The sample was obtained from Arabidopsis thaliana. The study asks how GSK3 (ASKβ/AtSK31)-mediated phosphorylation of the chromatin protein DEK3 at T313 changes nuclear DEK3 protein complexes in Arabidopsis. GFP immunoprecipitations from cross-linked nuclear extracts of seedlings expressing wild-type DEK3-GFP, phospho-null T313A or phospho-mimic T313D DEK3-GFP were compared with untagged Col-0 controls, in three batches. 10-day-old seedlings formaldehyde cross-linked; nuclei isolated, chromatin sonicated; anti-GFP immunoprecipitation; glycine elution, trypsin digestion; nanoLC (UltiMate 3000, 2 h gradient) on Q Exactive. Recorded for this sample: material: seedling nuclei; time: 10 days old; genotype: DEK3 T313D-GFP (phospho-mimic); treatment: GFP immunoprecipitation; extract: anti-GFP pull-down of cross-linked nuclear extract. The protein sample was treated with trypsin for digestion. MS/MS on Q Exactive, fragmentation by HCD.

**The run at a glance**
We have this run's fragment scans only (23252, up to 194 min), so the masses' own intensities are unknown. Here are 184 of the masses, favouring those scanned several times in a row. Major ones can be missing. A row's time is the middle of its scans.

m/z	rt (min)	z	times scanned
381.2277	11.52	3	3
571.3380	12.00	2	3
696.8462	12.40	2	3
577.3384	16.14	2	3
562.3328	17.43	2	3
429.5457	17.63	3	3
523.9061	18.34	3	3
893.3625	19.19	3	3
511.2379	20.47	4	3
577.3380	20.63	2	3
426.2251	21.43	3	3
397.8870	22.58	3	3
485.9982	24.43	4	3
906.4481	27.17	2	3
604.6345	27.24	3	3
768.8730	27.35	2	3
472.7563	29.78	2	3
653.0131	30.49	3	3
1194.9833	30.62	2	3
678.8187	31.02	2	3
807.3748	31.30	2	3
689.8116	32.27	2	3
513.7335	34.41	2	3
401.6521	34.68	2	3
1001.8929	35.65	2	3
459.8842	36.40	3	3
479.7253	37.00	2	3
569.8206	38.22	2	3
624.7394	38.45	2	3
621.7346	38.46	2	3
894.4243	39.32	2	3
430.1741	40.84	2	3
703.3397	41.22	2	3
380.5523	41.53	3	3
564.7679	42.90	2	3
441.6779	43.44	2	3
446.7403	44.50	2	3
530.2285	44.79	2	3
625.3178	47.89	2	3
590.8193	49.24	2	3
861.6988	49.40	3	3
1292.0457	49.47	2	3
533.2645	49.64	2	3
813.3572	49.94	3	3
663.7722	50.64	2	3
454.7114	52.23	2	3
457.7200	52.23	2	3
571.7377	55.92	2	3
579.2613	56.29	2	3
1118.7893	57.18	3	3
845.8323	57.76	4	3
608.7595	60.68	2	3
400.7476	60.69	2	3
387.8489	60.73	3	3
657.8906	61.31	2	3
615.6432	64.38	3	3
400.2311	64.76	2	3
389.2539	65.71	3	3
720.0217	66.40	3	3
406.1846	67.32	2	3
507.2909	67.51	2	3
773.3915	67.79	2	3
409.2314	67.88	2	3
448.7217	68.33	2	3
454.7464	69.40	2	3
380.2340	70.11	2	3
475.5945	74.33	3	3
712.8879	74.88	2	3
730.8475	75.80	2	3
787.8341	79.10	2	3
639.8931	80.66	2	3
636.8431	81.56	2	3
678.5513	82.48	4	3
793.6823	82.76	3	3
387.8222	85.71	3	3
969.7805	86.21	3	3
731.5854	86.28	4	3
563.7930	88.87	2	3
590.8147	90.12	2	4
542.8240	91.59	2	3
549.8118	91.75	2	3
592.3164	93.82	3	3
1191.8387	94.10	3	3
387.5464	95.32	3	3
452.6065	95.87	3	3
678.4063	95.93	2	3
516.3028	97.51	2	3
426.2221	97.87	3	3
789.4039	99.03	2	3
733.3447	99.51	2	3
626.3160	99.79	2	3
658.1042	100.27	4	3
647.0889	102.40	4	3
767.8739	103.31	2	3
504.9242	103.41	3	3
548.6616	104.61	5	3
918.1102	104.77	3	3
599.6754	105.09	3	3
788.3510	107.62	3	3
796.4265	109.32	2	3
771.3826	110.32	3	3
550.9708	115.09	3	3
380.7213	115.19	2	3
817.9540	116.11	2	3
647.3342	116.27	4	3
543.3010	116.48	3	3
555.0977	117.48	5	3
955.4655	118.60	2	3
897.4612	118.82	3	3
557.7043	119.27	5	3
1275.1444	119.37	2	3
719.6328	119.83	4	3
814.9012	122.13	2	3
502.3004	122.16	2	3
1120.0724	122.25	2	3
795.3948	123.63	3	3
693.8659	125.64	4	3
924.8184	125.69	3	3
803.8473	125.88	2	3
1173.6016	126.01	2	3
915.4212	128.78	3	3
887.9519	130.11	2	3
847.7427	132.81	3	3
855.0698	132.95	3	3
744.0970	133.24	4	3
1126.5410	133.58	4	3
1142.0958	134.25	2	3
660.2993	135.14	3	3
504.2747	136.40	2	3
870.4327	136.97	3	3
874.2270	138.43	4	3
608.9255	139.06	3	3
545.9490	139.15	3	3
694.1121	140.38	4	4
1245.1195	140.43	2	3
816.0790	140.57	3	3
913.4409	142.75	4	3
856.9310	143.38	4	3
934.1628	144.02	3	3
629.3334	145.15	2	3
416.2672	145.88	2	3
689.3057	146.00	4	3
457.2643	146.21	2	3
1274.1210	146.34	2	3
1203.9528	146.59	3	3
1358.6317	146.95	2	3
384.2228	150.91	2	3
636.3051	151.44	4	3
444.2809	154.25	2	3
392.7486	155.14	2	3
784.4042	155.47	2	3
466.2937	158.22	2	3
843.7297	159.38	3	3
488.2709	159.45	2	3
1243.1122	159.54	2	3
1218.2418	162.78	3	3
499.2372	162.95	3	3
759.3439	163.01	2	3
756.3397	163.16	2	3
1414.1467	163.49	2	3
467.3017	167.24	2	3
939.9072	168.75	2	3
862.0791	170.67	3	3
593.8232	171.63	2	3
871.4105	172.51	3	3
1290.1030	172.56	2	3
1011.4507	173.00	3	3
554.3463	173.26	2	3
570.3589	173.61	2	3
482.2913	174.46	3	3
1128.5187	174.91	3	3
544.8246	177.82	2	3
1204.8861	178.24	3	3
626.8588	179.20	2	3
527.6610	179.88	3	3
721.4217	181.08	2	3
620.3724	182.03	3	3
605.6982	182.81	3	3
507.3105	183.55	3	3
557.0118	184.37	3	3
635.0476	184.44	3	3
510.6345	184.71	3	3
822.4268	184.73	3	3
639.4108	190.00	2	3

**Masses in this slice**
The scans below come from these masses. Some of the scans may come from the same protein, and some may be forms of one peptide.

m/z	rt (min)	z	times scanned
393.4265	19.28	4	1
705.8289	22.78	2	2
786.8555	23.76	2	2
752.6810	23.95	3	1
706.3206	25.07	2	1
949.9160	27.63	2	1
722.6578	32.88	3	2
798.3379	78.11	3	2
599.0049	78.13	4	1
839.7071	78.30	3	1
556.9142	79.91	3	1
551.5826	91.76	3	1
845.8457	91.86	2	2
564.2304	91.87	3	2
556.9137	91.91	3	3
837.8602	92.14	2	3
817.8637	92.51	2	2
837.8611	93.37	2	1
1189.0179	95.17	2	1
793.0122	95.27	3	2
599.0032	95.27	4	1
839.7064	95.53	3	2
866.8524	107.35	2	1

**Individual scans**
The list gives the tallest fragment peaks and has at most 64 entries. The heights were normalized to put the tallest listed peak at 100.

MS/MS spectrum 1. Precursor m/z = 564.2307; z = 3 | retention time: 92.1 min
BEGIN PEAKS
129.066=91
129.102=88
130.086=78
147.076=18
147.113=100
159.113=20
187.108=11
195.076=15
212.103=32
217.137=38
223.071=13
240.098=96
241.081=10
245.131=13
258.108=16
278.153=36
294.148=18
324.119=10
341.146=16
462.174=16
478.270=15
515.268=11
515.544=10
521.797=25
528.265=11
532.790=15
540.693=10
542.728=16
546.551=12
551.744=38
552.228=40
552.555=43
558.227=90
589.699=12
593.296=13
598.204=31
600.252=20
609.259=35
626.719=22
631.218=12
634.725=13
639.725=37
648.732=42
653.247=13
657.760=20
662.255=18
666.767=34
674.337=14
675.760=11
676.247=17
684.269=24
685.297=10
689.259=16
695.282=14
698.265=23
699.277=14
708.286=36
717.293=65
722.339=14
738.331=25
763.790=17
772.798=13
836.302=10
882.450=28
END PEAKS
Fragment matches: 147.113 [y1 +K], 278.153 [y2 +M], 478.270 [y4 +TV], 593.296 [y5 +D], 551.744 [y10^2+], 609.259 [y11^2+ +D], 666.767 [y12^2+ +D], 717.293 [y13^2+ +T], 258.108 [b2 +EQ], 129.102 [y1-H2O], 130.086 [y1-NH3], 600.252 [y11-H2O^2+], 657.760 [y12-H2O^2+], 708.286 [y13-H2O^2+], 240.098 [b2-H2O], 241.081 [b2-NH3], 341.146 [b3-H2O], 558.227 [p-H2O^3+], 159.113 [internal VS-CO], 187.108 [internal VS]
Likeliest peptide: EQTDDGVSVEDTVMK + a calcium ion in place of two protons (+37.947 Da) (site open)
Est. probability: 90%
Protein: DEK domain-containing chromatin-associated protein 3 (DEK3, Q9SUA1)

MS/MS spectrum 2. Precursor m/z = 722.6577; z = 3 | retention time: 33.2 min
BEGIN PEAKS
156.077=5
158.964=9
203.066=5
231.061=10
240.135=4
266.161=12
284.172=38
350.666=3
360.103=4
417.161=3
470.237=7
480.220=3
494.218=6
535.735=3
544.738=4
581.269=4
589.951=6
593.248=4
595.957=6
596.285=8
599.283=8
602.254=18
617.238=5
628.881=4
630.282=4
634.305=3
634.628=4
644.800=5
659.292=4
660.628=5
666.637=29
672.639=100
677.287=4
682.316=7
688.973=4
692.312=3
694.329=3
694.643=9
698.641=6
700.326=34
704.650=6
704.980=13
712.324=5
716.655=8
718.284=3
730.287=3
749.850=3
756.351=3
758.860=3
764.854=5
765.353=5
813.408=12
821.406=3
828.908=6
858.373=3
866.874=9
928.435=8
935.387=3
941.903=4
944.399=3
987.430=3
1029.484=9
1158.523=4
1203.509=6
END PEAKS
Fragment matches: 284.172 [y2 +HK], 470.237 [y4 +AD], 599.283 [y5 +E], 700.326 [y6 +T], 350.666 [y6^2+], 813.408 [y7 +I], 928.435 [y8 +D], 1029.484 [y9 +T], 1158.523 [y10 +E], 231.061 [b2 +DD], 360.103 [b3 +E], 617.238 [b5 +KE], 718.284 [b6 +T], 677.287 [b10^2+], 941.903 [b15^2+], 266.161 [y2-H2O], 581.269 [y5-H2O], 682.316 [y6-H2O], 203.066 [a2], 716.655 [p-H2O^3+], 417.161 [internal TEAD]
Likeliest peptide: DDEKETK[Hex]ETDITEADHK
Est. probability: 55%
Alternatives: DDEK[Hex]ETKETDITEADHK (prob. 30%)
Protein: DEK domain-containing chromatin-associated protein 3 (DEK3, Q9SUA1)

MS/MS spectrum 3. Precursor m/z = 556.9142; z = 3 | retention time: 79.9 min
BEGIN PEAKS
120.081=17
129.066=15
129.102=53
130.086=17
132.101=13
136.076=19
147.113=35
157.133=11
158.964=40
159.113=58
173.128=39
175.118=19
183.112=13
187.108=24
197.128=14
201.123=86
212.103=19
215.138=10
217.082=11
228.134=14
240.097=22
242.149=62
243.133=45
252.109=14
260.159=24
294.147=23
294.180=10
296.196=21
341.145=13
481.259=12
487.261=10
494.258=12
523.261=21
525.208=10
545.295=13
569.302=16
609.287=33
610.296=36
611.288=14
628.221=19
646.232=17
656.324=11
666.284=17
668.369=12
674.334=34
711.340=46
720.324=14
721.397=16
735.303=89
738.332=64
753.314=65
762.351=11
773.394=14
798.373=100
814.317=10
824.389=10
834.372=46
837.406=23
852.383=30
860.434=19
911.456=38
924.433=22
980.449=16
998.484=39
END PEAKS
Fragment matches: 147.113 [y1 +K], 294.147 [y2 +M[Oxidation]], 494.258 [y4 +TV], 609.287 [y5 +D], 738.332 [y6 +E], 837.406 [y7 +V], 924.433 [y8 +S], 646.232 [b6], 129.102 [y1-H2O], 130.086 [y1-NH3], 545.295 [y5-CH4SO], 674.334 [y6-CH4SO], 720.324 [y6-H2O], 860.434 [y8-CH4SO], 240.097 [b2-H2O], 341.145 [b3-H2O], 628.221 [b6-H2O], 814.317 [b8-H2O]
Likeliest peptide: EQTDDGVSVEDTVM[Oxidation]K
Est. probability: 99%
Protein: DEK domain-containing chromatin-associated protein 3 (DEK3, Q9SUA1)

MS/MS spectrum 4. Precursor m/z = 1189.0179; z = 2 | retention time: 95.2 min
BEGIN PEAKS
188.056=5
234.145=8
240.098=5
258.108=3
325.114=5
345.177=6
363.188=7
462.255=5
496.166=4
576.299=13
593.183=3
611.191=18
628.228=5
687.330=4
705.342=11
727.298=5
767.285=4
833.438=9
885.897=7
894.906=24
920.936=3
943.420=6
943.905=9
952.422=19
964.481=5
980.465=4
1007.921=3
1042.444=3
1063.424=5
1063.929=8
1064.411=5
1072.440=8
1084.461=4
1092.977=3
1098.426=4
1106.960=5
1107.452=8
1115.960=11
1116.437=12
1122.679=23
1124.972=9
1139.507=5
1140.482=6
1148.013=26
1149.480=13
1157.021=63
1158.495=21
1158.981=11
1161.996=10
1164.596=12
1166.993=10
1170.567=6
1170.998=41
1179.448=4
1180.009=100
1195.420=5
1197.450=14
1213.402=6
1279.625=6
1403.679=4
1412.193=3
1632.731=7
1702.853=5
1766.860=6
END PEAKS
Fragment matches: 234.145 [y2 +SK], 363.188 [y3 +E], 462.255 [y4 +V], 576.299 [y5 +N], 705.342 [y6 +E], 833.438 [y7 +K], 980.465 [y8 +M[Oxidation]], 1766.860 [y16], 258.108 [b2 +EQ], 496.166 [b4 +TD[Cation:Na]], 611.191 [b5 +D], 767.285 [b7 +GV], 1197.450 [b11], 1007.921 [b18^2+], 1072.440 [b19^2+ +E], 1115.960 [b20^2+ +S], 345.177 [y3-H2O], 687.330 [y6-H2O], 1702.853 [y16-CH4SO], 240.098 [b2-H2O], 593.183 [b5-H2O], 1064.411 [b10-H2O], 1179.448 [b11-H2O], 1063.929 [b19-NH3^2+], 1106.960 [b20-H2O^2+], 1107.452 [b20-NH3^2+], 1157.021 [p-CH4SO^2+], 1180.009 [p-H2O^2+]
Likeliest peptide: EQTDDGVSVEDTVM[Oxidation]KENVESK with a sodium ion in place of a proton (+21.982 Da) (unlocalised)
Est. probability: 90%
Protein: DEK domain-containing chromatin-associated protein 3 (DEK3, Q9SUA1)

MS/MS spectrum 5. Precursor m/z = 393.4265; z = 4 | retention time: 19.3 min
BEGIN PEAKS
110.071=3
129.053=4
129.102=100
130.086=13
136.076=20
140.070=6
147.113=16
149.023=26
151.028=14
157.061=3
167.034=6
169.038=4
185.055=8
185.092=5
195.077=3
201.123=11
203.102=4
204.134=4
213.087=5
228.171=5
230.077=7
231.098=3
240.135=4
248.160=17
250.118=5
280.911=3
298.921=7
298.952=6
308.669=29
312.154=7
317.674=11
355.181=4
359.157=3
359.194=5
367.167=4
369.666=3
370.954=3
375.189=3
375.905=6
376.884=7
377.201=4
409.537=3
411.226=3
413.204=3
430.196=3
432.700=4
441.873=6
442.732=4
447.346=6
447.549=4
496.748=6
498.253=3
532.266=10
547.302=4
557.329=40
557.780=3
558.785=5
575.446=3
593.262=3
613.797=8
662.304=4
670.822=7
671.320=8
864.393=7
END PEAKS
Fragment matches: 147.113 [y1 +K], 248.160 [y2 +T], 377.201 [y3 +E], 317.674 [y5^2+ +EK], 375.189 [y6^2+ +D], 864.393 [y7 +D], 432.700 [y7^2+], 496.748 [y8^2+ +K], 532.266 [y9^2+ +A], 355.181 [y9^3+], 613.797 [y10^2+ +Y], 409.537 [y10^3+], 230.077 [b2 +DN], 129.102 [y1-H2O], 130.086 [y1-NH3], 359.194 [y3-H2O], 308.669 [y5-H2O^2+], 662.304 [y11-H2O^2+], 359.157 [internal KDD], 430.196 [internal AKDD], 136.076 [imm. Y]
Likeliest peptide: DNN[Deamidated]YAKDDEKETK
Est. probability: 80%
Alternatives: DN[Deamidated]NYAKDDEKETK (prob. 15%)
Protein: DEK domain-containing chromatin-associated protein 3 (DEK3, Q9SUA1)

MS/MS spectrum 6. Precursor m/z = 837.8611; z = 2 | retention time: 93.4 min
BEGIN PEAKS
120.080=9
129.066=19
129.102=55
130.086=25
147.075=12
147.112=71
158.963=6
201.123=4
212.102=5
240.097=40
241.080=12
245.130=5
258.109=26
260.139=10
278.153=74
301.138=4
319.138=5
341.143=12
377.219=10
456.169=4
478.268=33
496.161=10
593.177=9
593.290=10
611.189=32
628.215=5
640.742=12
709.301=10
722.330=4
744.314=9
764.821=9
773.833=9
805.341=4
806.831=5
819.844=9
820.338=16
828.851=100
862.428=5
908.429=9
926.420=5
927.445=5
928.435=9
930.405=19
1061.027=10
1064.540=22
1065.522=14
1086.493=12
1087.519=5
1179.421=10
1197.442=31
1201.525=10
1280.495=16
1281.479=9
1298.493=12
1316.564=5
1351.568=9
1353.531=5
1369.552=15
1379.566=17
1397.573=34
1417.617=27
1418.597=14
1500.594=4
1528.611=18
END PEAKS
Compared with scan 1, the neutral mass is about 15.96 Da lighter. Recurring here: scan 1's b2, y1, y2, y4 and y5. Shifted by that mass, divided by the ion's charge: scan 1's y13^2+ to 709.301.
Fragment matches: 147.112 [y1 +K], 278.153 [y2 +M], 377.219 [y3 +V], 478.268 [y4 +T], 593.290 [y5 +D], 722.330 [y6 +E], 908.429 [y8 +SV], 1064.540 [y10 +GV], 1201.525 [y11 +D[Cation:Na]], 1316.564 [y12 +D], 1417.617 [y13 +T], 709.301 [y13^2+], 258.109 [b2 +EQ], 611.189 [b5 +TDD[Cation:Na]], 1197.442 [b11], 1298.493 [b12 +T], 1397.573 [b13 +V], 1528.611 [b14 +M], 129.102 [y1-H2O], 130.086 [y1-NH3], 260.139 [y2-H2O], 764.821 [y14-NH3^2+], 240.097 [b2-H2O], 241.080 [b2-NH3], 341.143 [b3-H2O], 456.169 [b4-H2O], 593.177 [b5-H2O], 1179.421 [b11-H2O], 1280.495 [b12-H2O], 1281.479 [b12-NH3], 1379.566 [b13-H2O], 828.851 [p-H2O^2+], 201.123 [internal TV]
Likeliest peptide: EQTDDGVSVEDTVMK and a sodium ion in place of a proton (+21.982 Da), position not fixed by the fragments
Est. probability: 90%
Protein: DEK domain-containing chromatin-associated protein 3 (DEK3, Q9SUA1)

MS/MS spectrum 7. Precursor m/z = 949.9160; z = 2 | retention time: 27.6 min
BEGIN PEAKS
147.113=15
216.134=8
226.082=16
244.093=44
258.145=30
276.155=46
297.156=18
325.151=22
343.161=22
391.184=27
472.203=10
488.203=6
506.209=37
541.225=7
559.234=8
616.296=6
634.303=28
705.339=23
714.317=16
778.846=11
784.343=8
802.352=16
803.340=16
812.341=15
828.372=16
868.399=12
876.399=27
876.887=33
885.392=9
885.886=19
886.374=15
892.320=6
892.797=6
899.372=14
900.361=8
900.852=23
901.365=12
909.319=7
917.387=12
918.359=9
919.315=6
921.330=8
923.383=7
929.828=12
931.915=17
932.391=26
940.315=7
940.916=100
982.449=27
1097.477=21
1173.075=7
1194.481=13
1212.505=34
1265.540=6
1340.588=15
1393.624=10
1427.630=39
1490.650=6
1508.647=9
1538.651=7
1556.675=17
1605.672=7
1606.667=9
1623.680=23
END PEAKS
Fragment matches: 147.113 [y1 +K], 276.155 [y2 +E], 391.184 [y3 +D], 506.209 [y4 +D], 634.303 [y5 +K], 705.339 [y6 +A], 868.399 [y7 +Y], 982.449 [y8 +N], 1097.477 [y9 +N[Deamidated]], 1212.505 [y10 +D], 1340.588 [y11 +K], 1427.630 [y12 +S], 714.317 [y12^2+], 1556.675 [y13 +E], 778.846 [y13^2+], 828.372 [y14^2+ +V], 885.392 [y15^2+ +N], 244.093 [b2 +EN], 343.161 [b3 +V], 472.203 [b4 +E], 559.234 [b5 +S], 802.352 [b7 +KD], 917.387 [b8 +N[Deamidated]], 1194.481 [b10 +NY], 1265.540 [b11 +A], 1393.624 [b12 +K], 1508.647 [b13 +D], 1623.680 [b14 +D], 812.341 [b14^2+], 258.145 [y2-H2O], 488.203 [y4-H2O], 616.296 [y5-H2O], 1538.651 [y13-H2O], 876.399 [y15-H2O^2+], 876.887 [y15-NH3^2+], 226.082 [b2-H2O], 325.151 [b3-H2O], 541.225 [b5-H2O], 784.343 [b7-H2O], 899.372 [b8-H2O], 900.361 [b8-NH3], 1490.650 [b13-H2O], 1605.672 [b14-H2O], 1606.667 [b14-NH3], 803.340 [b14-H2O^2+], 940.916 [p-H2O^2+], 216.134 [internal SK], 885.886 [y15^2+ isotope]
Likeliest peptide: ENVESKDN[Deamidated]NYAKDDEK
Est. probability: 99%
Protein: DEK domain-containing chromatin-associated protein 3 (DEK3, Q9SUA1)

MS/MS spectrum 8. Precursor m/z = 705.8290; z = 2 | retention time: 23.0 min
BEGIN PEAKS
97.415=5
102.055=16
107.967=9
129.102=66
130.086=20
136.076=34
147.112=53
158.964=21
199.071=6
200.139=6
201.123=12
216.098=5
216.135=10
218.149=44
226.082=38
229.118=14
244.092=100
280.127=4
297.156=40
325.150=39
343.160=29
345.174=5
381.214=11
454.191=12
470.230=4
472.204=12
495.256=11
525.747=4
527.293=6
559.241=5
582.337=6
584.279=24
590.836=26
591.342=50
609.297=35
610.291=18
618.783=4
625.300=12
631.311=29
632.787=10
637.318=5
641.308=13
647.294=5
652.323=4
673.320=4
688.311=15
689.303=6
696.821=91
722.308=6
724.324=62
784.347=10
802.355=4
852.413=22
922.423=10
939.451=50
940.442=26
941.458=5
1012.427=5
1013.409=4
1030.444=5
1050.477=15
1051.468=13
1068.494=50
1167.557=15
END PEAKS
Relative to scan 7, this peptide measures about 488.17 Da lighter. Shared peaks include that scan's b2, b3, b4, b5, b7 and y1. Shifted by that mass, divided by the ion's charge: scan 7's y9 to 609.297 (y5 here), y10 to 724.324 (y6 here), y11 to 852.413 (y7 here), y12 to 939.451 (y8 here), y12^2+ to 470.230 (y8^2+ here).
Fragment matches: 147.112 [y1 +K], 218.149 [y2 +A], 381.214 [y3 +Y], 495.256 [y4 +N], 609.297 [y5 +N], 724.324 [y6 +D], 852.413 [y7 +K], 939.451 [y8 +S], 470.230 [y8^2+], 1068.494 [y9 +E], 1167.557 [y10 +V], 584.279 [y10^2+], 641.308 [y11^2+ +N], 244.092 [b2 +EN], 343.160 [b3 +V], 472.204 [b4 +E], 559.241 [b5 +S], 802.355 [b7 +KD], 1030.444 [b9 +NN], 129.102 [y1-H2O], 130.086 [y1-NH3], 200.139 [y2-H2O], 201.123 [y2-NH3], 922.423 [y8-NH3], 1050.477 [y9-H2O], 1051.468 [y9-NH3], 525.747 [y9-H2O^2+], 226.082 [b2-H2O], 325.150 [b3-H2O], 454.191 [b4-H2O], 784.347 [b7-H2O], 1012.427 [b9-H2O], 1013.409 [b9-NH3], 102.055 [a1], 216.098 [a2], 696.821 [p-H2O^2+], 216.135 [internal SK], 229.118 [internal VE], 345.174 [internal ESK], 136.076 [imm. Y]
Likeliest peptide: ENVESKDNNYAK
Est. probability: 99%
Protein: DEK domain-containing chromatin-associated protein 3 (DEK3, Q9SUA1)

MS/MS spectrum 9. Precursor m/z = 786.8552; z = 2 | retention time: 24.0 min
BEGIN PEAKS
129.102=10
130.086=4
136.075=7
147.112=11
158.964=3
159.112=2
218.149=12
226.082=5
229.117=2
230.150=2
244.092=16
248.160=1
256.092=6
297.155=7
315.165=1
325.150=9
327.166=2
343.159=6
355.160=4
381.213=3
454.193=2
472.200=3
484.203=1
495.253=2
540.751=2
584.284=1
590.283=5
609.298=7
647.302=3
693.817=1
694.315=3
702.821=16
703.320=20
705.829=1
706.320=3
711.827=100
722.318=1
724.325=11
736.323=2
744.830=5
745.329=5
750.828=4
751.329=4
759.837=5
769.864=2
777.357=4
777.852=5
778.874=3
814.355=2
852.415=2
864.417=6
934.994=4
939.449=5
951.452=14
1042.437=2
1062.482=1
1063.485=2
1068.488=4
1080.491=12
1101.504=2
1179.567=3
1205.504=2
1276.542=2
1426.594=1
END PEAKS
Against scan 8, this peptide measures about 162.05 Da heavier. The peaks in common include that scan's b3, b4, y1, y2, y3, y4, y5 and y6. Moved by the same mass: scan 8's y8 to 1101.504.
Fragment matches: 147.112 [y1 +K], 218.149 [y2 +A], 381.213 [y3 +Y], 495.253 [y4 +N], 609.298 [y5 +N], 724.325 [y6 +D], 1101.504 [y8 +SK[Hex]], 244.092 [b2 +EN], 343.159 [b3 +V], 472.200 [b4 +E], 1426.594 [b11], 129.102 [y1-H2O], 130.086 [y1-NH3], 706.320 [y6-H2O], 226.082 [b2-H2O], 325.150 [b3-H2O], 454.193 [b4-H2O], 315.165 [a3], 777.852 [p-H2O^2+], 136.075 [imm. Y]
Likeliest peptide: ENVESK[Hex]DNNYAK
Est. probability: 80%
Protein: DEK domain-containing chromatin-associated protein 3 (DEK3, Q9SUA1), if the peptide is right

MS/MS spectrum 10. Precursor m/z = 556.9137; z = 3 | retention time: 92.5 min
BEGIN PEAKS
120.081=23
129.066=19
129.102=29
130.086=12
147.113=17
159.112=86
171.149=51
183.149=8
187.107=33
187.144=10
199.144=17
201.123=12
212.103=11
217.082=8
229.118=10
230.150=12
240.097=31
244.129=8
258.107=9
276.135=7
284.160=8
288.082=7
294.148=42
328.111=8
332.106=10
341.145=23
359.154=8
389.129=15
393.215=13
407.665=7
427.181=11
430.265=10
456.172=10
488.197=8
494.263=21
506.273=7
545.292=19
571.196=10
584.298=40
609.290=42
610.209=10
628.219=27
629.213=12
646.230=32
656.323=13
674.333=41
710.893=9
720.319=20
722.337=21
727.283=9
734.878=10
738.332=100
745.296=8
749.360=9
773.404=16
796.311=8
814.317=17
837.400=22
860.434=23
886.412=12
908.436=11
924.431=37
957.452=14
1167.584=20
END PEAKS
The same precursor as scan 3, but 13 min later. The peaks in common include that scan's b6, y1, y2, y4, y5, y6, y7 and y8.
Fragment matches: 147.113 [y1 +K], 294.148 [y2 +M[Oxidation]], 393.215 [y3 +V], 494.263 [y4 +T], 609.290 [y5 +D], 738.332 [y6 +E], 837.400 [y7 +V], 924.431 [y8 +S], 258.107 [b2 +EQ], 359.154 [b3 +T], 646.230 [b6 +DDG], 745.296 [b7 +V], 129.102 [y1-H2O], 130.086 [y1-NH3], 230.150 [y2-CH4SO], 276.135 [y2-H2O], 430.265 [y4-CH4SO], 545.292 [y5-CH4SO], 674.333 [y6-CH4SO], 720.319 [y6-H2O], 773.404 [y7-CH4SO], 860.434 [y8-CH4SO], 240.097 [b2-H2O], 341.145 [b3-H2O], 456.172 [b4-H2O], 571.196 [b5-H2O], 628.219 [b6-H2O], 727.283 [b7-H2O], 814.317 [b8-H2O], 159.112 [internal VS-CO], 187.107 [internal VS], 201.123 [internal TV], 217.082 [internal TD], 229.118 [internal VE], 244.129 [internal GVS], 288.082 [internal DDG], 332.106 [internal TDD], 389.129 [internal TDDG]
Likeliest peptide: EQTDDGVSVEDTVM[Oxidation]K
Est. probability: 99%
Protein: DEK domain-containing chromatin-associated protein 3 (DEK3, Q9SUA1)

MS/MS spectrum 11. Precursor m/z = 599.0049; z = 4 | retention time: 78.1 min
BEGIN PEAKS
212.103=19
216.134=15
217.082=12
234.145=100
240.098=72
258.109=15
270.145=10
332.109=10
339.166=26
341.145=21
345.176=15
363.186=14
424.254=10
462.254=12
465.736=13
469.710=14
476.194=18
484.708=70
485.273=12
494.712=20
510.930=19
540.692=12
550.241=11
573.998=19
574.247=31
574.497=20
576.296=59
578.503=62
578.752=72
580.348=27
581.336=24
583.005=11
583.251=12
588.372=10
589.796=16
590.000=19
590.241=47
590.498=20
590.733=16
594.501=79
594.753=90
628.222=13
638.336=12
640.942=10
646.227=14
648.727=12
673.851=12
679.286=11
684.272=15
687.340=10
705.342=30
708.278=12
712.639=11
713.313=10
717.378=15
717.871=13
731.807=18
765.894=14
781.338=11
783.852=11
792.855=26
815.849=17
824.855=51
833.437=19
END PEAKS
Compared with scan 4, the neutral mass is about 15.97 Da heavier. The peaks in common include that scan's b2, y2, y3, y4, y5, y6 and y7.
Fragment matches: 234.145 [y2 +SK], 363.186 [y3 +E], 462.254 [y4 +V], 576.296 [y5 +N], 705.342 [y6 +E], 833.437 [y7 +K], 731.807 [y12^2+], 781.338 [y13^2+ +V], 824.855 [y14^2+ +S], 550.241 [y14^3+], 712.639 [y19^3+], 258.109 [b2 +EQ], 646.227 [b6], 216.134 [y2-H2O], 345.176 [y3-H2O], 687.340 [y6-H2O], 792.855 [y14-CH4SO^2+], 815.849 [y14-H2O^2+], 240.098 [b2-H2O], 341.145 [b3-H2O], 628.222 [b6-H2O], 583.005 [p-CH4SO^4+], 594.501 [p-H2O^4+], 594.753 [p-NH3^4+], 217.082 [internal TD], 332.109 [internal TDD], 583.251 [p-CH4SO^4+ isotope]
Likeliest peptide: EQTDDGVSVEDTVM[Oxidation]KENVESK with a calcium ion in place of two protons (+37.947 Da) (unlocalised)
Est. probability: 90%
Protein: DEK domain-containing chromatin-associated protein 3 (DEK3, Q9SUA1)

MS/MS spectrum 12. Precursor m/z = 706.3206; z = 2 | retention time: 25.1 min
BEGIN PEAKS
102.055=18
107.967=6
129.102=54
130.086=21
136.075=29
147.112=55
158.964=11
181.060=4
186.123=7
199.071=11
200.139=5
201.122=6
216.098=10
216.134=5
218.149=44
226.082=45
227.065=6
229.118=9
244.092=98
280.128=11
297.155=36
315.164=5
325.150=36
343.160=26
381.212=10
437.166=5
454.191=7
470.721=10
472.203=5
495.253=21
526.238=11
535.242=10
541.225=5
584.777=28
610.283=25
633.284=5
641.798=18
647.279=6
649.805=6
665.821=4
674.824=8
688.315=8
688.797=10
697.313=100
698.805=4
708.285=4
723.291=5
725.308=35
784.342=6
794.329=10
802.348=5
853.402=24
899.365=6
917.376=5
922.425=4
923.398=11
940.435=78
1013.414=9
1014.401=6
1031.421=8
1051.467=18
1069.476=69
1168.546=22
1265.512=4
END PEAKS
Against scan 8, this peptide measures about 0.98 Da heavier. Recurring here: scan 8's b2, b3, b4, b7, y1, y2, y3 and y4. Shifted by that mass: that scan's b9 to 1031.421, y5 to 610.283, y6 to 725.308, y7 to 853.402, y8 to 940.435.
Fragment matches: 147.112 [y1 +K], 218.149 [y2 +A], 381.212 [y3 +Y], 495.253 [y4 +N], 610.283 [y5 +N[Deamidated]], 725.308 [y6 +D], 853.402 [y7 +K], 940.435 [y8 +S], 470.721 [y8^2+], 1069.476 [y9 +E], 535.242 [y9^2+], 1168.546 [y10 +V], 584.777 [y10^2+], 641.798 [y11^2+ +N], 244.092 [b2 +EN], 343.160 [b3 +V], 472.203 [b4 +E], 802.348 [b7 +SKD], 917.376 [b8 +N[Deamidated]], 1031.421 [b9 +N], 129.102 [y1-H2O], 130.086 [y1-NH3], 200.139 [y2-H2O], 201.122 [y2-NH3], 708.285 [y6-NH3], 922.425 [y8-H2O], 1051.467 [y9-H2O], 526.238 [y9-H2O^2+], 633.284 [y11-NH3^2+], 226.082 [b2-H2O], 227.065 [b2-NH3], 325.150 [b3-H2O], 454.191 [b4-H2O], 541.225 [b5-H2O], 784.342 [b7-H2O], 899.365 [b8-H2O], 1013.414 [b9-H2O], 1014.401 [b9-NH3], 102.055 [a1], 216.098 [a2], 315.164 [a3], 697.313 [p-H2O^2+], 216.134 [internal SK], 229.118 [internal VE], 136.075 [imm. Y]
Likeliest peptide: ENVESKDN[Deamidated]NYAK
Est. probability: 98%
Protein: DEK domain-containing chromatin-associated protein 3 (DEK3, Q9SUA1)

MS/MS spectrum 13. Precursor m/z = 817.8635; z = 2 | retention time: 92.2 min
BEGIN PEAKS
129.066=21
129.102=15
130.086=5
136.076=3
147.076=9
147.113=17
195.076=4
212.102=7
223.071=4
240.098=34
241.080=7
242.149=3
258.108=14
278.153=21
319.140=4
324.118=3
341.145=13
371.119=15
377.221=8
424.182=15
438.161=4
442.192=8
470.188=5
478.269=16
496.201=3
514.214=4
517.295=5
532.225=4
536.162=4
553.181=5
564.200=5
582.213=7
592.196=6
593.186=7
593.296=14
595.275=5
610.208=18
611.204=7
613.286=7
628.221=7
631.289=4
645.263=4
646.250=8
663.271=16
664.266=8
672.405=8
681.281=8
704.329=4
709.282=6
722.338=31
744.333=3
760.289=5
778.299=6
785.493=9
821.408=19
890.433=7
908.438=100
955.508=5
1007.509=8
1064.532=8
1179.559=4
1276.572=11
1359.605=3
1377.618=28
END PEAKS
Relative to scan 6, this peptide measures about 40.00 Da lighter. Recurring here: that scan's y1, y2, y3, y4, y5, y6, y8 and y10. Moved by the same mass: that scan's y12 to 1276.572, y13 to 1377.618.
Fragment matches: 147.113 [y1 +K], 278.153 [y2 +M], 377.221 [y3 +V], 478.269 [y4 +T], 593.296 [y5 +D], 722.338 [y6 +E], 821.408 [y7 +V], 908.438 [y8 +S], 1007.509 [y9 +V], 1064.532 [y10 +G], 1179.559 [y11 +D], 1276.572 [y12 +D[Dehydrated]], 1377.618 [y13 +T], 258.108 [b2 +EQ], 628.221 [b6], 129.102 [y1-H2O], 130.086 [y1-NH3], 704.329 [y6-H2O], 890.433 [y8-H2O], 1359.605 [y13-H2O], 744.333 [y14-H2O^2+], 240.098 [b2-H2O], 241.080 [b2-NH3], 341.145 [b3-H2O], 438.161 [b4-H2O], 610.208 [b6-H2O], 709.282 [b7-H2O], 371.119 [internal TD[Dehydrated]DG]
Likeliest peptide: EQTD[Dehydrated]DGVSVEDTVMK
Est. probability: 85%
Alternatives: EQT[Dehydrated]DDGVSVEDTVMK (prob. 5%)
Protein: DEK domain-containing chromatin-associated protein 3 (DEK3, Q9SUA1)

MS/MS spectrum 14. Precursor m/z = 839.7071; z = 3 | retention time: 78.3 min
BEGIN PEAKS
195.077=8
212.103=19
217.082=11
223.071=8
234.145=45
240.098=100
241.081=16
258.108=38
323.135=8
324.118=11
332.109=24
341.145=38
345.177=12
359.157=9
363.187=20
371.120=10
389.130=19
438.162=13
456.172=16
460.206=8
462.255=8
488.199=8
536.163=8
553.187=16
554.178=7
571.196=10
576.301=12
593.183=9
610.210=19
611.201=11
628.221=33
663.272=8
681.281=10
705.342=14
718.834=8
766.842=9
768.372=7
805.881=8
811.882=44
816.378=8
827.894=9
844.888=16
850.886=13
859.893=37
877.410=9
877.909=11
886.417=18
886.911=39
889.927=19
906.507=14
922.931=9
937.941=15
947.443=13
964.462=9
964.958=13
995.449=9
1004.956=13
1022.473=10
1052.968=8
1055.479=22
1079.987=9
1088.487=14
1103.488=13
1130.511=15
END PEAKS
Fragment matches: no ion series assigned
Likeliest peptide: no peptide assigned

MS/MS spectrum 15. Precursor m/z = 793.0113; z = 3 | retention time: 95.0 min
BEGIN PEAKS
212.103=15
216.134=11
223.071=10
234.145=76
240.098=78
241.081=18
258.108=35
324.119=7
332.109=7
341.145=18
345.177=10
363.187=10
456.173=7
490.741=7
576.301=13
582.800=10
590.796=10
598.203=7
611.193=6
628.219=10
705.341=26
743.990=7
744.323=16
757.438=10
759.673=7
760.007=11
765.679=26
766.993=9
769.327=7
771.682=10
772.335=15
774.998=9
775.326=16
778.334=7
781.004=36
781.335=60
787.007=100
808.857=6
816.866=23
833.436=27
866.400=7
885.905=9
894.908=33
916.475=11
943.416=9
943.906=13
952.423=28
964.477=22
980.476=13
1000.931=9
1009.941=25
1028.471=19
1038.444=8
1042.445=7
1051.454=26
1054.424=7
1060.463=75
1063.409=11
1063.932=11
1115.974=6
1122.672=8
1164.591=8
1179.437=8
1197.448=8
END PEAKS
The same neutral mass as scan 4, in a different charge state and at about the same time. A modification may sit on another residue here, which would move the fragments between the two sites. Recurring here: scan 4's b2, y2, y3, y5, y6 and y7.
Fragment matches: 234.145 [y2 +SK], 363.187 [y3 +E], 576.301 [y5 +NV], 705.341 [y6 +E], 833.436 [y7 +K], 964.477 [y8 +M], 1164.591 [y10 +TV], 582.800 [y10^2+], 816.866 [y14^2+], 866.400 [y15^2+ +V], 894.908 [y16^2+ +G], 952.423 [y17^2+ +D], 1009.941 [y18^2+ +D], 258.108 [b2 +EQ], 216.134 [y2-H2O], 345.177 [y3-H2O], 885.905 [y16-H2O^2+], 943.416 [y17-H2O^2+], 943.906 [y17-NH3^2+], 1000.931 [y18-H2O^2+], 1051.454 [y19-H2O^2+], 240.098 [b2-H2O], 241.081 [b2-NH3], 341.145 [b3-H2O], 456.173 [b4-H2O], 628.219 [b6-H2O], 1063.932 [b19-NH3^2+], 787.007 [p-H2O^3+], 332.109 [internal TDD]
Likeliest peptide: EQTDDGVSVEDTVMKENVESK + a potassium ion in place of a proton (+37.956 Da) (site open)
Est. probability: 90%
Protein: DEK domain-containing chromatin-associated protein 3 (DEK3, Q9SUA1)

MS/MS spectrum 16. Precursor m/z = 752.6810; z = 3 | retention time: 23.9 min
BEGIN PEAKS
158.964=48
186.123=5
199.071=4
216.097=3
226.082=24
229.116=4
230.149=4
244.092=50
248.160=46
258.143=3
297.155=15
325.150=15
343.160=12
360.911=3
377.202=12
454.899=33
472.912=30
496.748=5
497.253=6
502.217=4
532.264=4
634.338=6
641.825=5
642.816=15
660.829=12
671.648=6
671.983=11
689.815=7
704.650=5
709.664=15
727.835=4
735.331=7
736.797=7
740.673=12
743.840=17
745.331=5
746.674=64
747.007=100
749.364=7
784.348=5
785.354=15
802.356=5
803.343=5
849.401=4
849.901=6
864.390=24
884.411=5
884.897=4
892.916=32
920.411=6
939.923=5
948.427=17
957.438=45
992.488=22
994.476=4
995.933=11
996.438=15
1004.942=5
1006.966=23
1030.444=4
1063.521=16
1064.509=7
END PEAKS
Against scan 8, this peptide measures about 845.38 Da heavier. Recurring here: that scan's b2, b3, b7 and b9. Shifted by that mass, divided by the ion's charge: that scan's y1 to 992.488 (y8 here), y2 to 1063.521 (y9 here), y8^2+ to 892.916 (y15^2+ here), y10^2+ to 1006.966 (y17^2+ here).
Fragment matches: 248.160 [y2 +TK], 377.202 [y3 +E], 634.338 [y5 +EK], 749.364 [y6 +D], 864.390 [y7 +D], 992.488 [y8 +K], 496.748 [y8^2+], 1063.521 [y9 +A], 532.264 [y9^2+], 727.835 [y12^2+ +NNY], 785.354 [y13^2+ +D], 849.401 [y14^2+ +K], 892.916 [y15^2+ +S], 957.438 [y16^2+ +E], 1006.966 [y17^2+ +V], 671.648 [y17^3+], 709.664 [y18^3+ +N], 244.092 [b2 +EN], 343.160 [b3 +V], 802.356 [b7], 1030.444 [b9 +NN], 1004.942 [b17^2+], 230.149 [y2-H2O], 884.411 [y15-NH3^2+], 948.427 [y16-H2O^2+], 226.082 [b2-H2O], 325.150 [b3-H2O], 784.348 [b7-H2O], 745.331 [b13-H2O^2+], 803.343 [b14-NH3^2+], 995.933 [b17-H2O^2+], 216.097 [a2], 746.674 [p-H2O^3+], 747.007 [p-NH3^3+], 229.116 [internal VE], 258.143 [internal EK], 497.253 [y8^2+ isotope], 671.983 [y17^3+ isotope], 849.901 [y14^2+ isotope], 996.438 [b17-H2O^2+ isotope]
Likeliest peptide: ENVESKDNNYAKDDEKETK
Est. probability: 99%
Protein: DEK domain-containing chromatin-associated protein 3 (DEK3, Q9SUA1)

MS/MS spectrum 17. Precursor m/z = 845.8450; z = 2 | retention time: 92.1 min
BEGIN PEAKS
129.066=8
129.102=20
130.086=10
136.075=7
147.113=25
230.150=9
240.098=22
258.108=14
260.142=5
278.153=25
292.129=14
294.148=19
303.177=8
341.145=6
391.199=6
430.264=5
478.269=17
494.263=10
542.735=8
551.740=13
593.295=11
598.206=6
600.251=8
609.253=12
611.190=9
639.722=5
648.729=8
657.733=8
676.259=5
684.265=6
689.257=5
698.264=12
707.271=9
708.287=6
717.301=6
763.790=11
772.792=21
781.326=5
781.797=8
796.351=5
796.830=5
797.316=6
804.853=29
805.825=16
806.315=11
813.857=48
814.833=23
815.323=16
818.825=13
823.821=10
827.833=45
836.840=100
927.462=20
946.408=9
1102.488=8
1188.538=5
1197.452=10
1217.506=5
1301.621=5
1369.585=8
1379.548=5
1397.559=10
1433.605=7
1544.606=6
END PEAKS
Compared with scan 15, the neutral mass is about 686.34 Da lighter. The peaks in common include scan 15's b2. Shifted by that mass, divided by the ion's charge: scan 15's y16^2+ to 551.740 (y10^2+ here), y17^2+ to 609.253 (y11^2+ here).
Fragment matches: 147.113 [y1 +K], 278.153 [y2 +M], 478.269 [y4 +TV], 593.295 [y5 +D], 946.408 [y8 +SVE[Cation:K]], 1102.488 [y10 +GV], 551.740 [y10^2+], 1217.506 [y11 +D], 609.253 [y11^2+], 1433.605 [y13 +TD], 717.301 [y13^2+], 781.326 [y14^2+ +Q], 258.108 [b2 +EQ], 1544.606 [b14], 129.102 [y1-H2O], 130.086 [y1-NH3], 260.142 [y2-H2O], 542.735 [y10-H2O^2+], 600.251 [y11-H2O^2+], 708.287 [y13-H2O^2+], 240.098 [b2-H2O], 341.145 [b3-H2O], 836.840 [p-H2O^2+]
Likeliest peptide: EQTDDGVSVEDTVMK with a potassium ion in place of a proton (+37.956 Da); the site is not settled
Est. probability: 90%
Protein: DEK domain-containing chromatin-associated protein 3 (DEK3, Q9SUA1)

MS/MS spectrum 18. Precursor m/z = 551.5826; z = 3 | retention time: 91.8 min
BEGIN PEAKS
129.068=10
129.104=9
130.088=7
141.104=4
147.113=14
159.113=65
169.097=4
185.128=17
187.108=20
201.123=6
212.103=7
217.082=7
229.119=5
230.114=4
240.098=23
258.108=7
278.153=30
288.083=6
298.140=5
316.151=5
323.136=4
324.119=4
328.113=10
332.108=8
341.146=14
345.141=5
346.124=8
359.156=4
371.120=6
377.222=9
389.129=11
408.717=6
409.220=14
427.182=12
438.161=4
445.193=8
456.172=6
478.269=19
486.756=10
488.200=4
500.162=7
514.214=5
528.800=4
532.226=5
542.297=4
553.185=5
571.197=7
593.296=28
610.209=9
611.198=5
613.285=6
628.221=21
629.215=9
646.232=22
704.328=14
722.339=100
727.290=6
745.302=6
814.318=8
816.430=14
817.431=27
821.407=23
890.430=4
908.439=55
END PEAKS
Relative to scan 10, the neutral mass is about 15.99 Da lighter. The peaks in common include scan 10's b2, b3, b6, b7 and y1. Shifted by that mass: that scan's y2 to 278.153, y3 to 377.222, y4 to 478.269, y5 to 593.296, y6 to 722.339.
Fragment matches: 147.113 [y1 +K], 278.153 [y2 +M], 377.222 [y3 +V], 478.269 [y4 +T], 593.296 [y5 +D], 722.339 [y6 +E], 821.407 [y7 +V], 908.439 [y8 +S], 258.108 [b2 +EQ], 359.156 [b3 +T], 646.232 [b6 +DDG], 745.302 [b7 +V], 130.088 [y1-NH3], 704.328 [y6-H2O], 890.430 [y8-H2O], 240.098 [b2-H2O], 341.146 [b3-H2O], 456.172 [b4-H2O], 571.197 [b5-H2O], 628.221 [b6-H2O], 727.290 [b7-H2O], 814.318 [b8-H2O], 230.114 [a2], 159.113 [internal VS-CO], 169.097 [internal VS-H2O], 187.108 [internal VS], 201.123 [internal TV], 217.082 [internal TD], 229.119 [internal VE], 288.083 [internal DDG], 298.140 [internal SVE-H2O], 316.151 [internal SVE], 328.113 [internal EDT-H2O], 332.108 [internal TDD], 345.141 [internal QTD], 346.124 [internal EDT], 389.129 [internal TDDG], 445.193 [internal VEDT]
Likeliest peptide: EQTDDGVSVEDTVMK
Est. probability: 99%
Protein: DEK domain-containing chromatin-associated protein 3 (DEK3, Q9SUA1)

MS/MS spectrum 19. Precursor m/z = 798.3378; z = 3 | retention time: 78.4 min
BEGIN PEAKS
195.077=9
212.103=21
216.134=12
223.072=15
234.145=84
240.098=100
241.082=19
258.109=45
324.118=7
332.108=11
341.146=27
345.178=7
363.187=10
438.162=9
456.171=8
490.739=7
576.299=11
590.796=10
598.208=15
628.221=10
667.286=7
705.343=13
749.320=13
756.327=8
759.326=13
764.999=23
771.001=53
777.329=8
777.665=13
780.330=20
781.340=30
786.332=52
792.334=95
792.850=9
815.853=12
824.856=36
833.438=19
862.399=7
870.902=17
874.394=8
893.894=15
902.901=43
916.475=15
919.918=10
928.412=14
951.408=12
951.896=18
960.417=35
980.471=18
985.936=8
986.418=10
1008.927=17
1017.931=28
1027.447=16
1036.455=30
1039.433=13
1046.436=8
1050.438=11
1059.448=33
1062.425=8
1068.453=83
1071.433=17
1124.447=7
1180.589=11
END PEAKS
Same neutral mass as scan 11, at another charge and at about the same time. A modification may sit on another residue here, which would move the fragments between the two sites. Recurring here: scan 11's b2, y2, y3, y5, y6, y7, y13^2+ and y14^2+.
Fragment matches: 234.145 [y2 +SK], 363.187 [y3 +E], 576.299 [y5 +NV], 705.343 [y6 +E], 833.438 [y7 +K], 980.471 [y8 +M[Oxidation]], 490.739 [y8^2+], 1180.589 [y10 +TV], 590.796 [y10^2+], 781.340 [y13^2+ +VE[Cation:Ca]D], 824.856 [y14^2+ +S], 874.394 [y15^2+ +V], 902.901 [y16^2+ +G], 960.417 [y17^2+ +D], 1017.931 [y18^2+ +D], 1068.453 [y19^2+ +T], 258.109 [b2 +EQ], 216.134 [y2-H2O], 345.178 [y3-H2O], 916.475 [y8-CH4SO], 815.853 [y14-H2O^2+], 870.902 [y16-CH4SO^2+], 893.894 [y16-H2O^2+], 928.412 [y17-CH4SO^2+], 951.408 [y17-H2O^2+], 951.896 [y17-NH3^2+], 1008.927 [y18-H2O^2+], 1036.455 [y19-CH4SO^2+], 1059.448 [y19-H2O^2+], 240.098 [b2-H2O], 241.082 [b2-NH3], 341.146 [b3-H2O], 456.171 [b4-H2O], 628.221 [b6-H2O], 1071.433 [b19-H2O^2+], 792.334 [p-H2O^3+], 332.108 [internal TDD]
Likeliest peptide: EQTDDGVSVEDTVM[Oxidation]KENVESK, carrying a calcium ion in place of two protons (+37.947 Da) at an undetermined site
Est. probability: 90%
Protein: DEK domain-containing chromatin-associated protein 3 (DEK3, Q9SUA1)

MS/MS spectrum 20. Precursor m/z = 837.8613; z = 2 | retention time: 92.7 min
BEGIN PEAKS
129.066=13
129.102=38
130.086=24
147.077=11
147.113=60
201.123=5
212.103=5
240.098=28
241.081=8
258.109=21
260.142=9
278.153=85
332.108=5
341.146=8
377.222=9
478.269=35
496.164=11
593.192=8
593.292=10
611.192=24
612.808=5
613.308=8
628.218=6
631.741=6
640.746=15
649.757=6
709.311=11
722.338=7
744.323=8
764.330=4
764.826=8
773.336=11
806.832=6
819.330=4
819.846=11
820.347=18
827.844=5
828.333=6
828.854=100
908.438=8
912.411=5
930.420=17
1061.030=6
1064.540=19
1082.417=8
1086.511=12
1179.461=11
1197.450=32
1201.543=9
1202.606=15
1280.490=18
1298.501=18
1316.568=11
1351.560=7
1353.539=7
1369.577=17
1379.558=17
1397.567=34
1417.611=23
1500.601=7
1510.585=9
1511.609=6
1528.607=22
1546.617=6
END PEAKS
Same precursor as scan 6. A modification may sit on another residue here, which would move the fragments between the two sites. The peaks in common include that scan's y2, y3, y4, y5, y11, y12, y13 and y13^2+.
Fragment matches: 147.113 [y1 +K], 278.153 [y2 +M], 377.222 [y3 +V], 478.269 [y4 +T], 593.292 [y5 +D], 744.323 [y6 +E[Cation:Na]], 930.420 [y8 +SV], 1086.511 [y10 +GV], 1201.543 [y11 +D], 1316.568 [y12 +D], 1417.611 [y13 +T], 709.311 [y13^2+], 773.336 [y14^2+ +Q], 258.109 [b2 +EQ], 1082.417 [b10], 1197.450 [b11 +D], 1298.501 [b12 +T], 1397.567 [b13 +V], 1528.607 [b14 +M], 129.102 [y1-H2O], 130.086 [y1-NH3], 260.142 [y2-H2O], 912.411 [y8-H2O], 764.330 [y14-H2O^2+], 764.826 [y14-NH3^2+], 240.098 [b2-H2O], 241.081 [b2-NH3], 341.146 [b3-H2O], 628.218 [b6-H2O], 1280.490 [b12-H2O], 1379.558 [b13-H2O], 1510.585 [b14-H2O], 1369.577 [a13], 828.854 [p-H2O^2+], 201.123 [internal TV], 332.108 [internal TDD]
Likeliest peptide: EQTDDGVSVEDTVMK with a sodium ion in place of a proton (+21.982 Da); the site is not settled
Est. probability: 90%
Protein: DEK domain-containing chromatin-associated protein 3 (DEK3, Q9SUA1)

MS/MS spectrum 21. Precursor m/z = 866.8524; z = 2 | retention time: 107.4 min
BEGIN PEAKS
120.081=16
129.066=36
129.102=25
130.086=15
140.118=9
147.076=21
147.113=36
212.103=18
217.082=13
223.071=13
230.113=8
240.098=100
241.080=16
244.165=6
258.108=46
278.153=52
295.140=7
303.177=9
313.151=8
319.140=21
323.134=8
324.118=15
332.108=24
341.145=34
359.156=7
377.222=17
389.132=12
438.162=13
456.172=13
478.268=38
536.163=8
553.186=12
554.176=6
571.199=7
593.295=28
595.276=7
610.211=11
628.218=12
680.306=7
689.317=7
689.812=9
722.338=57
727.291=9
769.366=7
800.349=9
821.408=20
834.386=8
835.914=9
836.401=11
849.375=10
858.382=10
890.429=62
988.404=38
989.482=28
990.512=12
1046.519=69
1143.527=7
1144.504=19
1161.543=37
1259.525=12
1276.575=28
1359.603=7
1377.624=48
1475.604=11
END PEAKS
Compared with scan 18, this peptide measures about 79.96 Da heavier. Recurring here: scan 18's b3, y1, y2, y3, y4, y5, y6 and y7. Shifted by that mass: scan 18's y8 to 988.404.
Fragment matches: 147.113 [y1 +K], 278.153 [y2 +M], 377.222 [y3 +V], 478.268 [y4 +T], 593.295 [y5 +D], 722.338 [y6 +E], 821.408 [y7 +V], 988.404 [y8 +S[Phospho]], 1144.504 [y10 +GV], 1259.525 [y11 +D], 1475.604 [y13 +TD], 258.108 [b2 +EQ], 359.156 [b3 +T], 129.102 [y1-H2O], 130.086 [y1-NH3], 890.429 [y8-H3PO4], 1046.519 [y10-H3PO4], 1161.543 [y11-H3PO4], 1276.575 [y12-H3PO4], 1377.624 [y13-H3PO4], 689.317 [y13-H3PO4^2+], 240.098 [b2-H2O], 241.080 [b2-NH3], 341.145 [b3-H2O], 456.172 [b4-H2O], 571.199 [b5-H2O], 628.218 [b6-H2O], 727.291 [b7-H2O], 230.113 [a2], 217.082 [internal TD], 332.108 [internal TDD], 389.132 [internal TDDG], 689.812 [y13-H3PO4^2+ isotope]
Likeliest peptide: EQTDDGVS[Phospho]VEDTVMK
Est. probability: 99%
Protein: DEK domain-containing chromatin-associated protein 3 (DEK3, Q9SUA1)

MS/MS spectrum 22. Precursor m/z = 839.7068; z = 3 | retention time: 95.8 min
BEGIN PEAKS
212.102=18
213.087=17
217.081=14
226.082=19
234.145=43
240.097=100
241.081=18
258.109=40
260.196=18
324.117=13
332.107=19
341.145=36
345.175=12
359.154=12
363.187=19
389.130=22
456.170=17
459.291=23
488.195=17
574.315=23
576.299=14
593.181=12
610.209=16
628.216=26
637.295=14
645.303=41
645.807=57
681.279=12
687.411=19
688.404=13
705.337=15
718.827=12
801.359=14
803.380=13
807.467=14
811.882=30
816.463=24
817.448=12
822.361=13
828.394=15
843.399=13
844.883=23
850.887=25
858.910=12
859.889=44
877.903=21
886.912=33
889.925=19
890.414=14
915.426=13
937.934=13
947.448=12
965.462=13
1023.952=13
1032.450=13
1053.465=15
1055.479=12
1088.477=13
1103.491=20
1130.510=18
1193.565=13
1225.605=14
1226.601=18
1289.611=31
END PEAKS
Fragment matches: no ion series assigned
Likeliest peptide: not identified

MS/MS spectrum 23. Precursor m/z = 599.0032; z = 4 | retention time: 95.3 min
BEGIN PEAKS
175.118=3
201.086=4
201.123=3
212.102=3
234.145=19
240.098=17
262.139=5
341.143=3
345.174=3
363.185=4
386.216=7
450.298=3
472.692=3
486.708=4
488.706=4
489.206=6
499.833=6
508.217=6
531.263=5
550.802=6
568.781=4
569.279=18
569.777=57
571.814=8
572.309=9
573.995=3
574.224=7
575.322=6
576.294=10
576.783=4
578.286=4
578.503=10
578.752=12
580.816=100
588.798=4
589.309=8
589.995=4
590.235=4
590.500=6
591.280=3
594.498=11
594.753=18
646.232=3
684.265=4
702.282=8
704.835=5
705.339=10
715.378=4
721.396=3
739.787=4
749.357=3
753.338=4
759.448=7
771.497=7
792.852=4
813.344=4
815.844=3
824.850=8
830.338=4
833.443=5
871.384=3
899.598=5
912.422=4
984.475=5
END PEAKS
Fragment matches: 234.145 [y2 +SK], 363.185 [y3 +E], 576.294 [y5 +NV], 705.339 [y6 +E], 833.443 [y7 +K], 824.850 [y14^2+], 646.232 [b6], 345.174 [y3-H2O], 531.263 [y9-H2O^2+], 792.852 [y14-CH4SO^2+], 815.844 [y14-H2O^2+], 240.098 [b2-H2O], 341.143 [b3-H2O], 594.498 [p-H2O^4+], 594.753 [p-NH3^4+]
Likeliest peptide: EQTDDGVSVEDTVM[Oxidation]KENVESK plus a calcium ion in place of two protons (+37.947 Da), site not determined
Est. probability: 40%
Protein: DEK domain-containing chromatin-associated protein 3 (DEK3, Q9SUA1), if the peptide is right

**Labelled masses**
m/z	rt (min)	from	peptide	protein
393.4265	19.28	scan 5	DNN[Deamidated]YAKDDEKETK (site uncertain)	DEK3
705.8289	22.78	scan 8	ENVESKDNNYAK	DEK3
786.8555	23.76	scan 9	ENVESK[Hex]DNNYAK (uncertain)	DEK3, if the peptide is right
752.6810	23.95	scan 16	ENVESKDNNYAKDDEKETK	DEK3
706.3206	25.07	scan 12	ENVESKDN[Deamidated]NYAK	DEK3
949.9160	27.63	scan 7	ENVESKDN[Deamidated]NYAKDDEK	DEK3
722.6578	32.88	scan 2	DDEKETK[Hex]ETDITEADHK (site uncertain)	DEK3
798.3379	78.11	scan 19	EQTDDGVSVEDTVM[Oxidation]KENVESK with a calcium ion in place of two protons (+37.947 Da); the site is not settled	DEK3
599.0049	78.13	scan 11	EQTDDGVSVEDTVM[Oxidation]KENVESK and a calcium ion in place of two protons (+37.947 Da), position not fixed by the fragments	DEK3
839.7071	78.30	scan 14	unlabelled	-
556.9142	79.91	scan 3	EQTDDGVSVEDTVM[Oxidation]K	DEK3
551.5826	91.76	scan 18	EQTDDGVSVEDTVMK	DEK3
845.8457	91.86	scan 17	EQTDDGVSVEDTVMK plus a potassium ion in place of a proton (+37.956 Da), site not determined	DEK3
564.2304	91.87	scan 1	EQTDDGVSVEDTVMK and a calcium ion in place of two protons (+37.947 Da), position not fixed by the fragments	DEK3
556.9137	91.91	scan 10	EQTDDGVSVEDTVM[Oxidation]K	DEK3
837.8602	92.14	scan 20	EQTDDGVSVEDTVMK with a sodium ion in place of a proton (+21.982 Da); the site is not settled	DEK3
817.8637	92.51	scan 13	EQTD[Dehydrated]DGVSVEDTVMK (site uncertain)	DEK3
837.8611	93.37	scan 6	EQTDDGVSVEDTVMK + a sodium ion in place of a proton (+21.982 Da) (site open)	DEK3
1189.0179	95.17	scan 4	EQTDDGVSVEDTVM[Oxidation]KENVESK, carrying a sodium ion in place of a proton (+21.982 Da) at an undetermined site	DEK3
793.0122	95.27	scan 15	EQTDDGVSVEDTVMKENVESK with a potassium ion in place of a proton (+37.956 Da) (unlocalised)	DEK3
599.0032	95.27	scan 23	EQTDDGVSVEDTVM[Oxidation]KENVESK + a calcium ion in place of two protons (+37.947 Da) (site open) (only a guess)	DEK3, if the peptide is right
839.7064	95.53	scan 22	unlabelled	-
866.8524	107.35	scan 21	EQTDDGVS[Phospho]VEDTVMK	DEK3

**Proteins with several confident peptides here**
- Scans 1, 2, 3, 4, 5, 6, 7, 8, 10, 11, 12, 13, 15, 16, 17, 18, 19, 20 and 21: 7 peptides of DEK domain-containing chromatin-associated protein 3 (DEK3, Q9SUA1). These scans cover residues 113-156 of its 763 residues. Scans 9 and 23 may belong here too.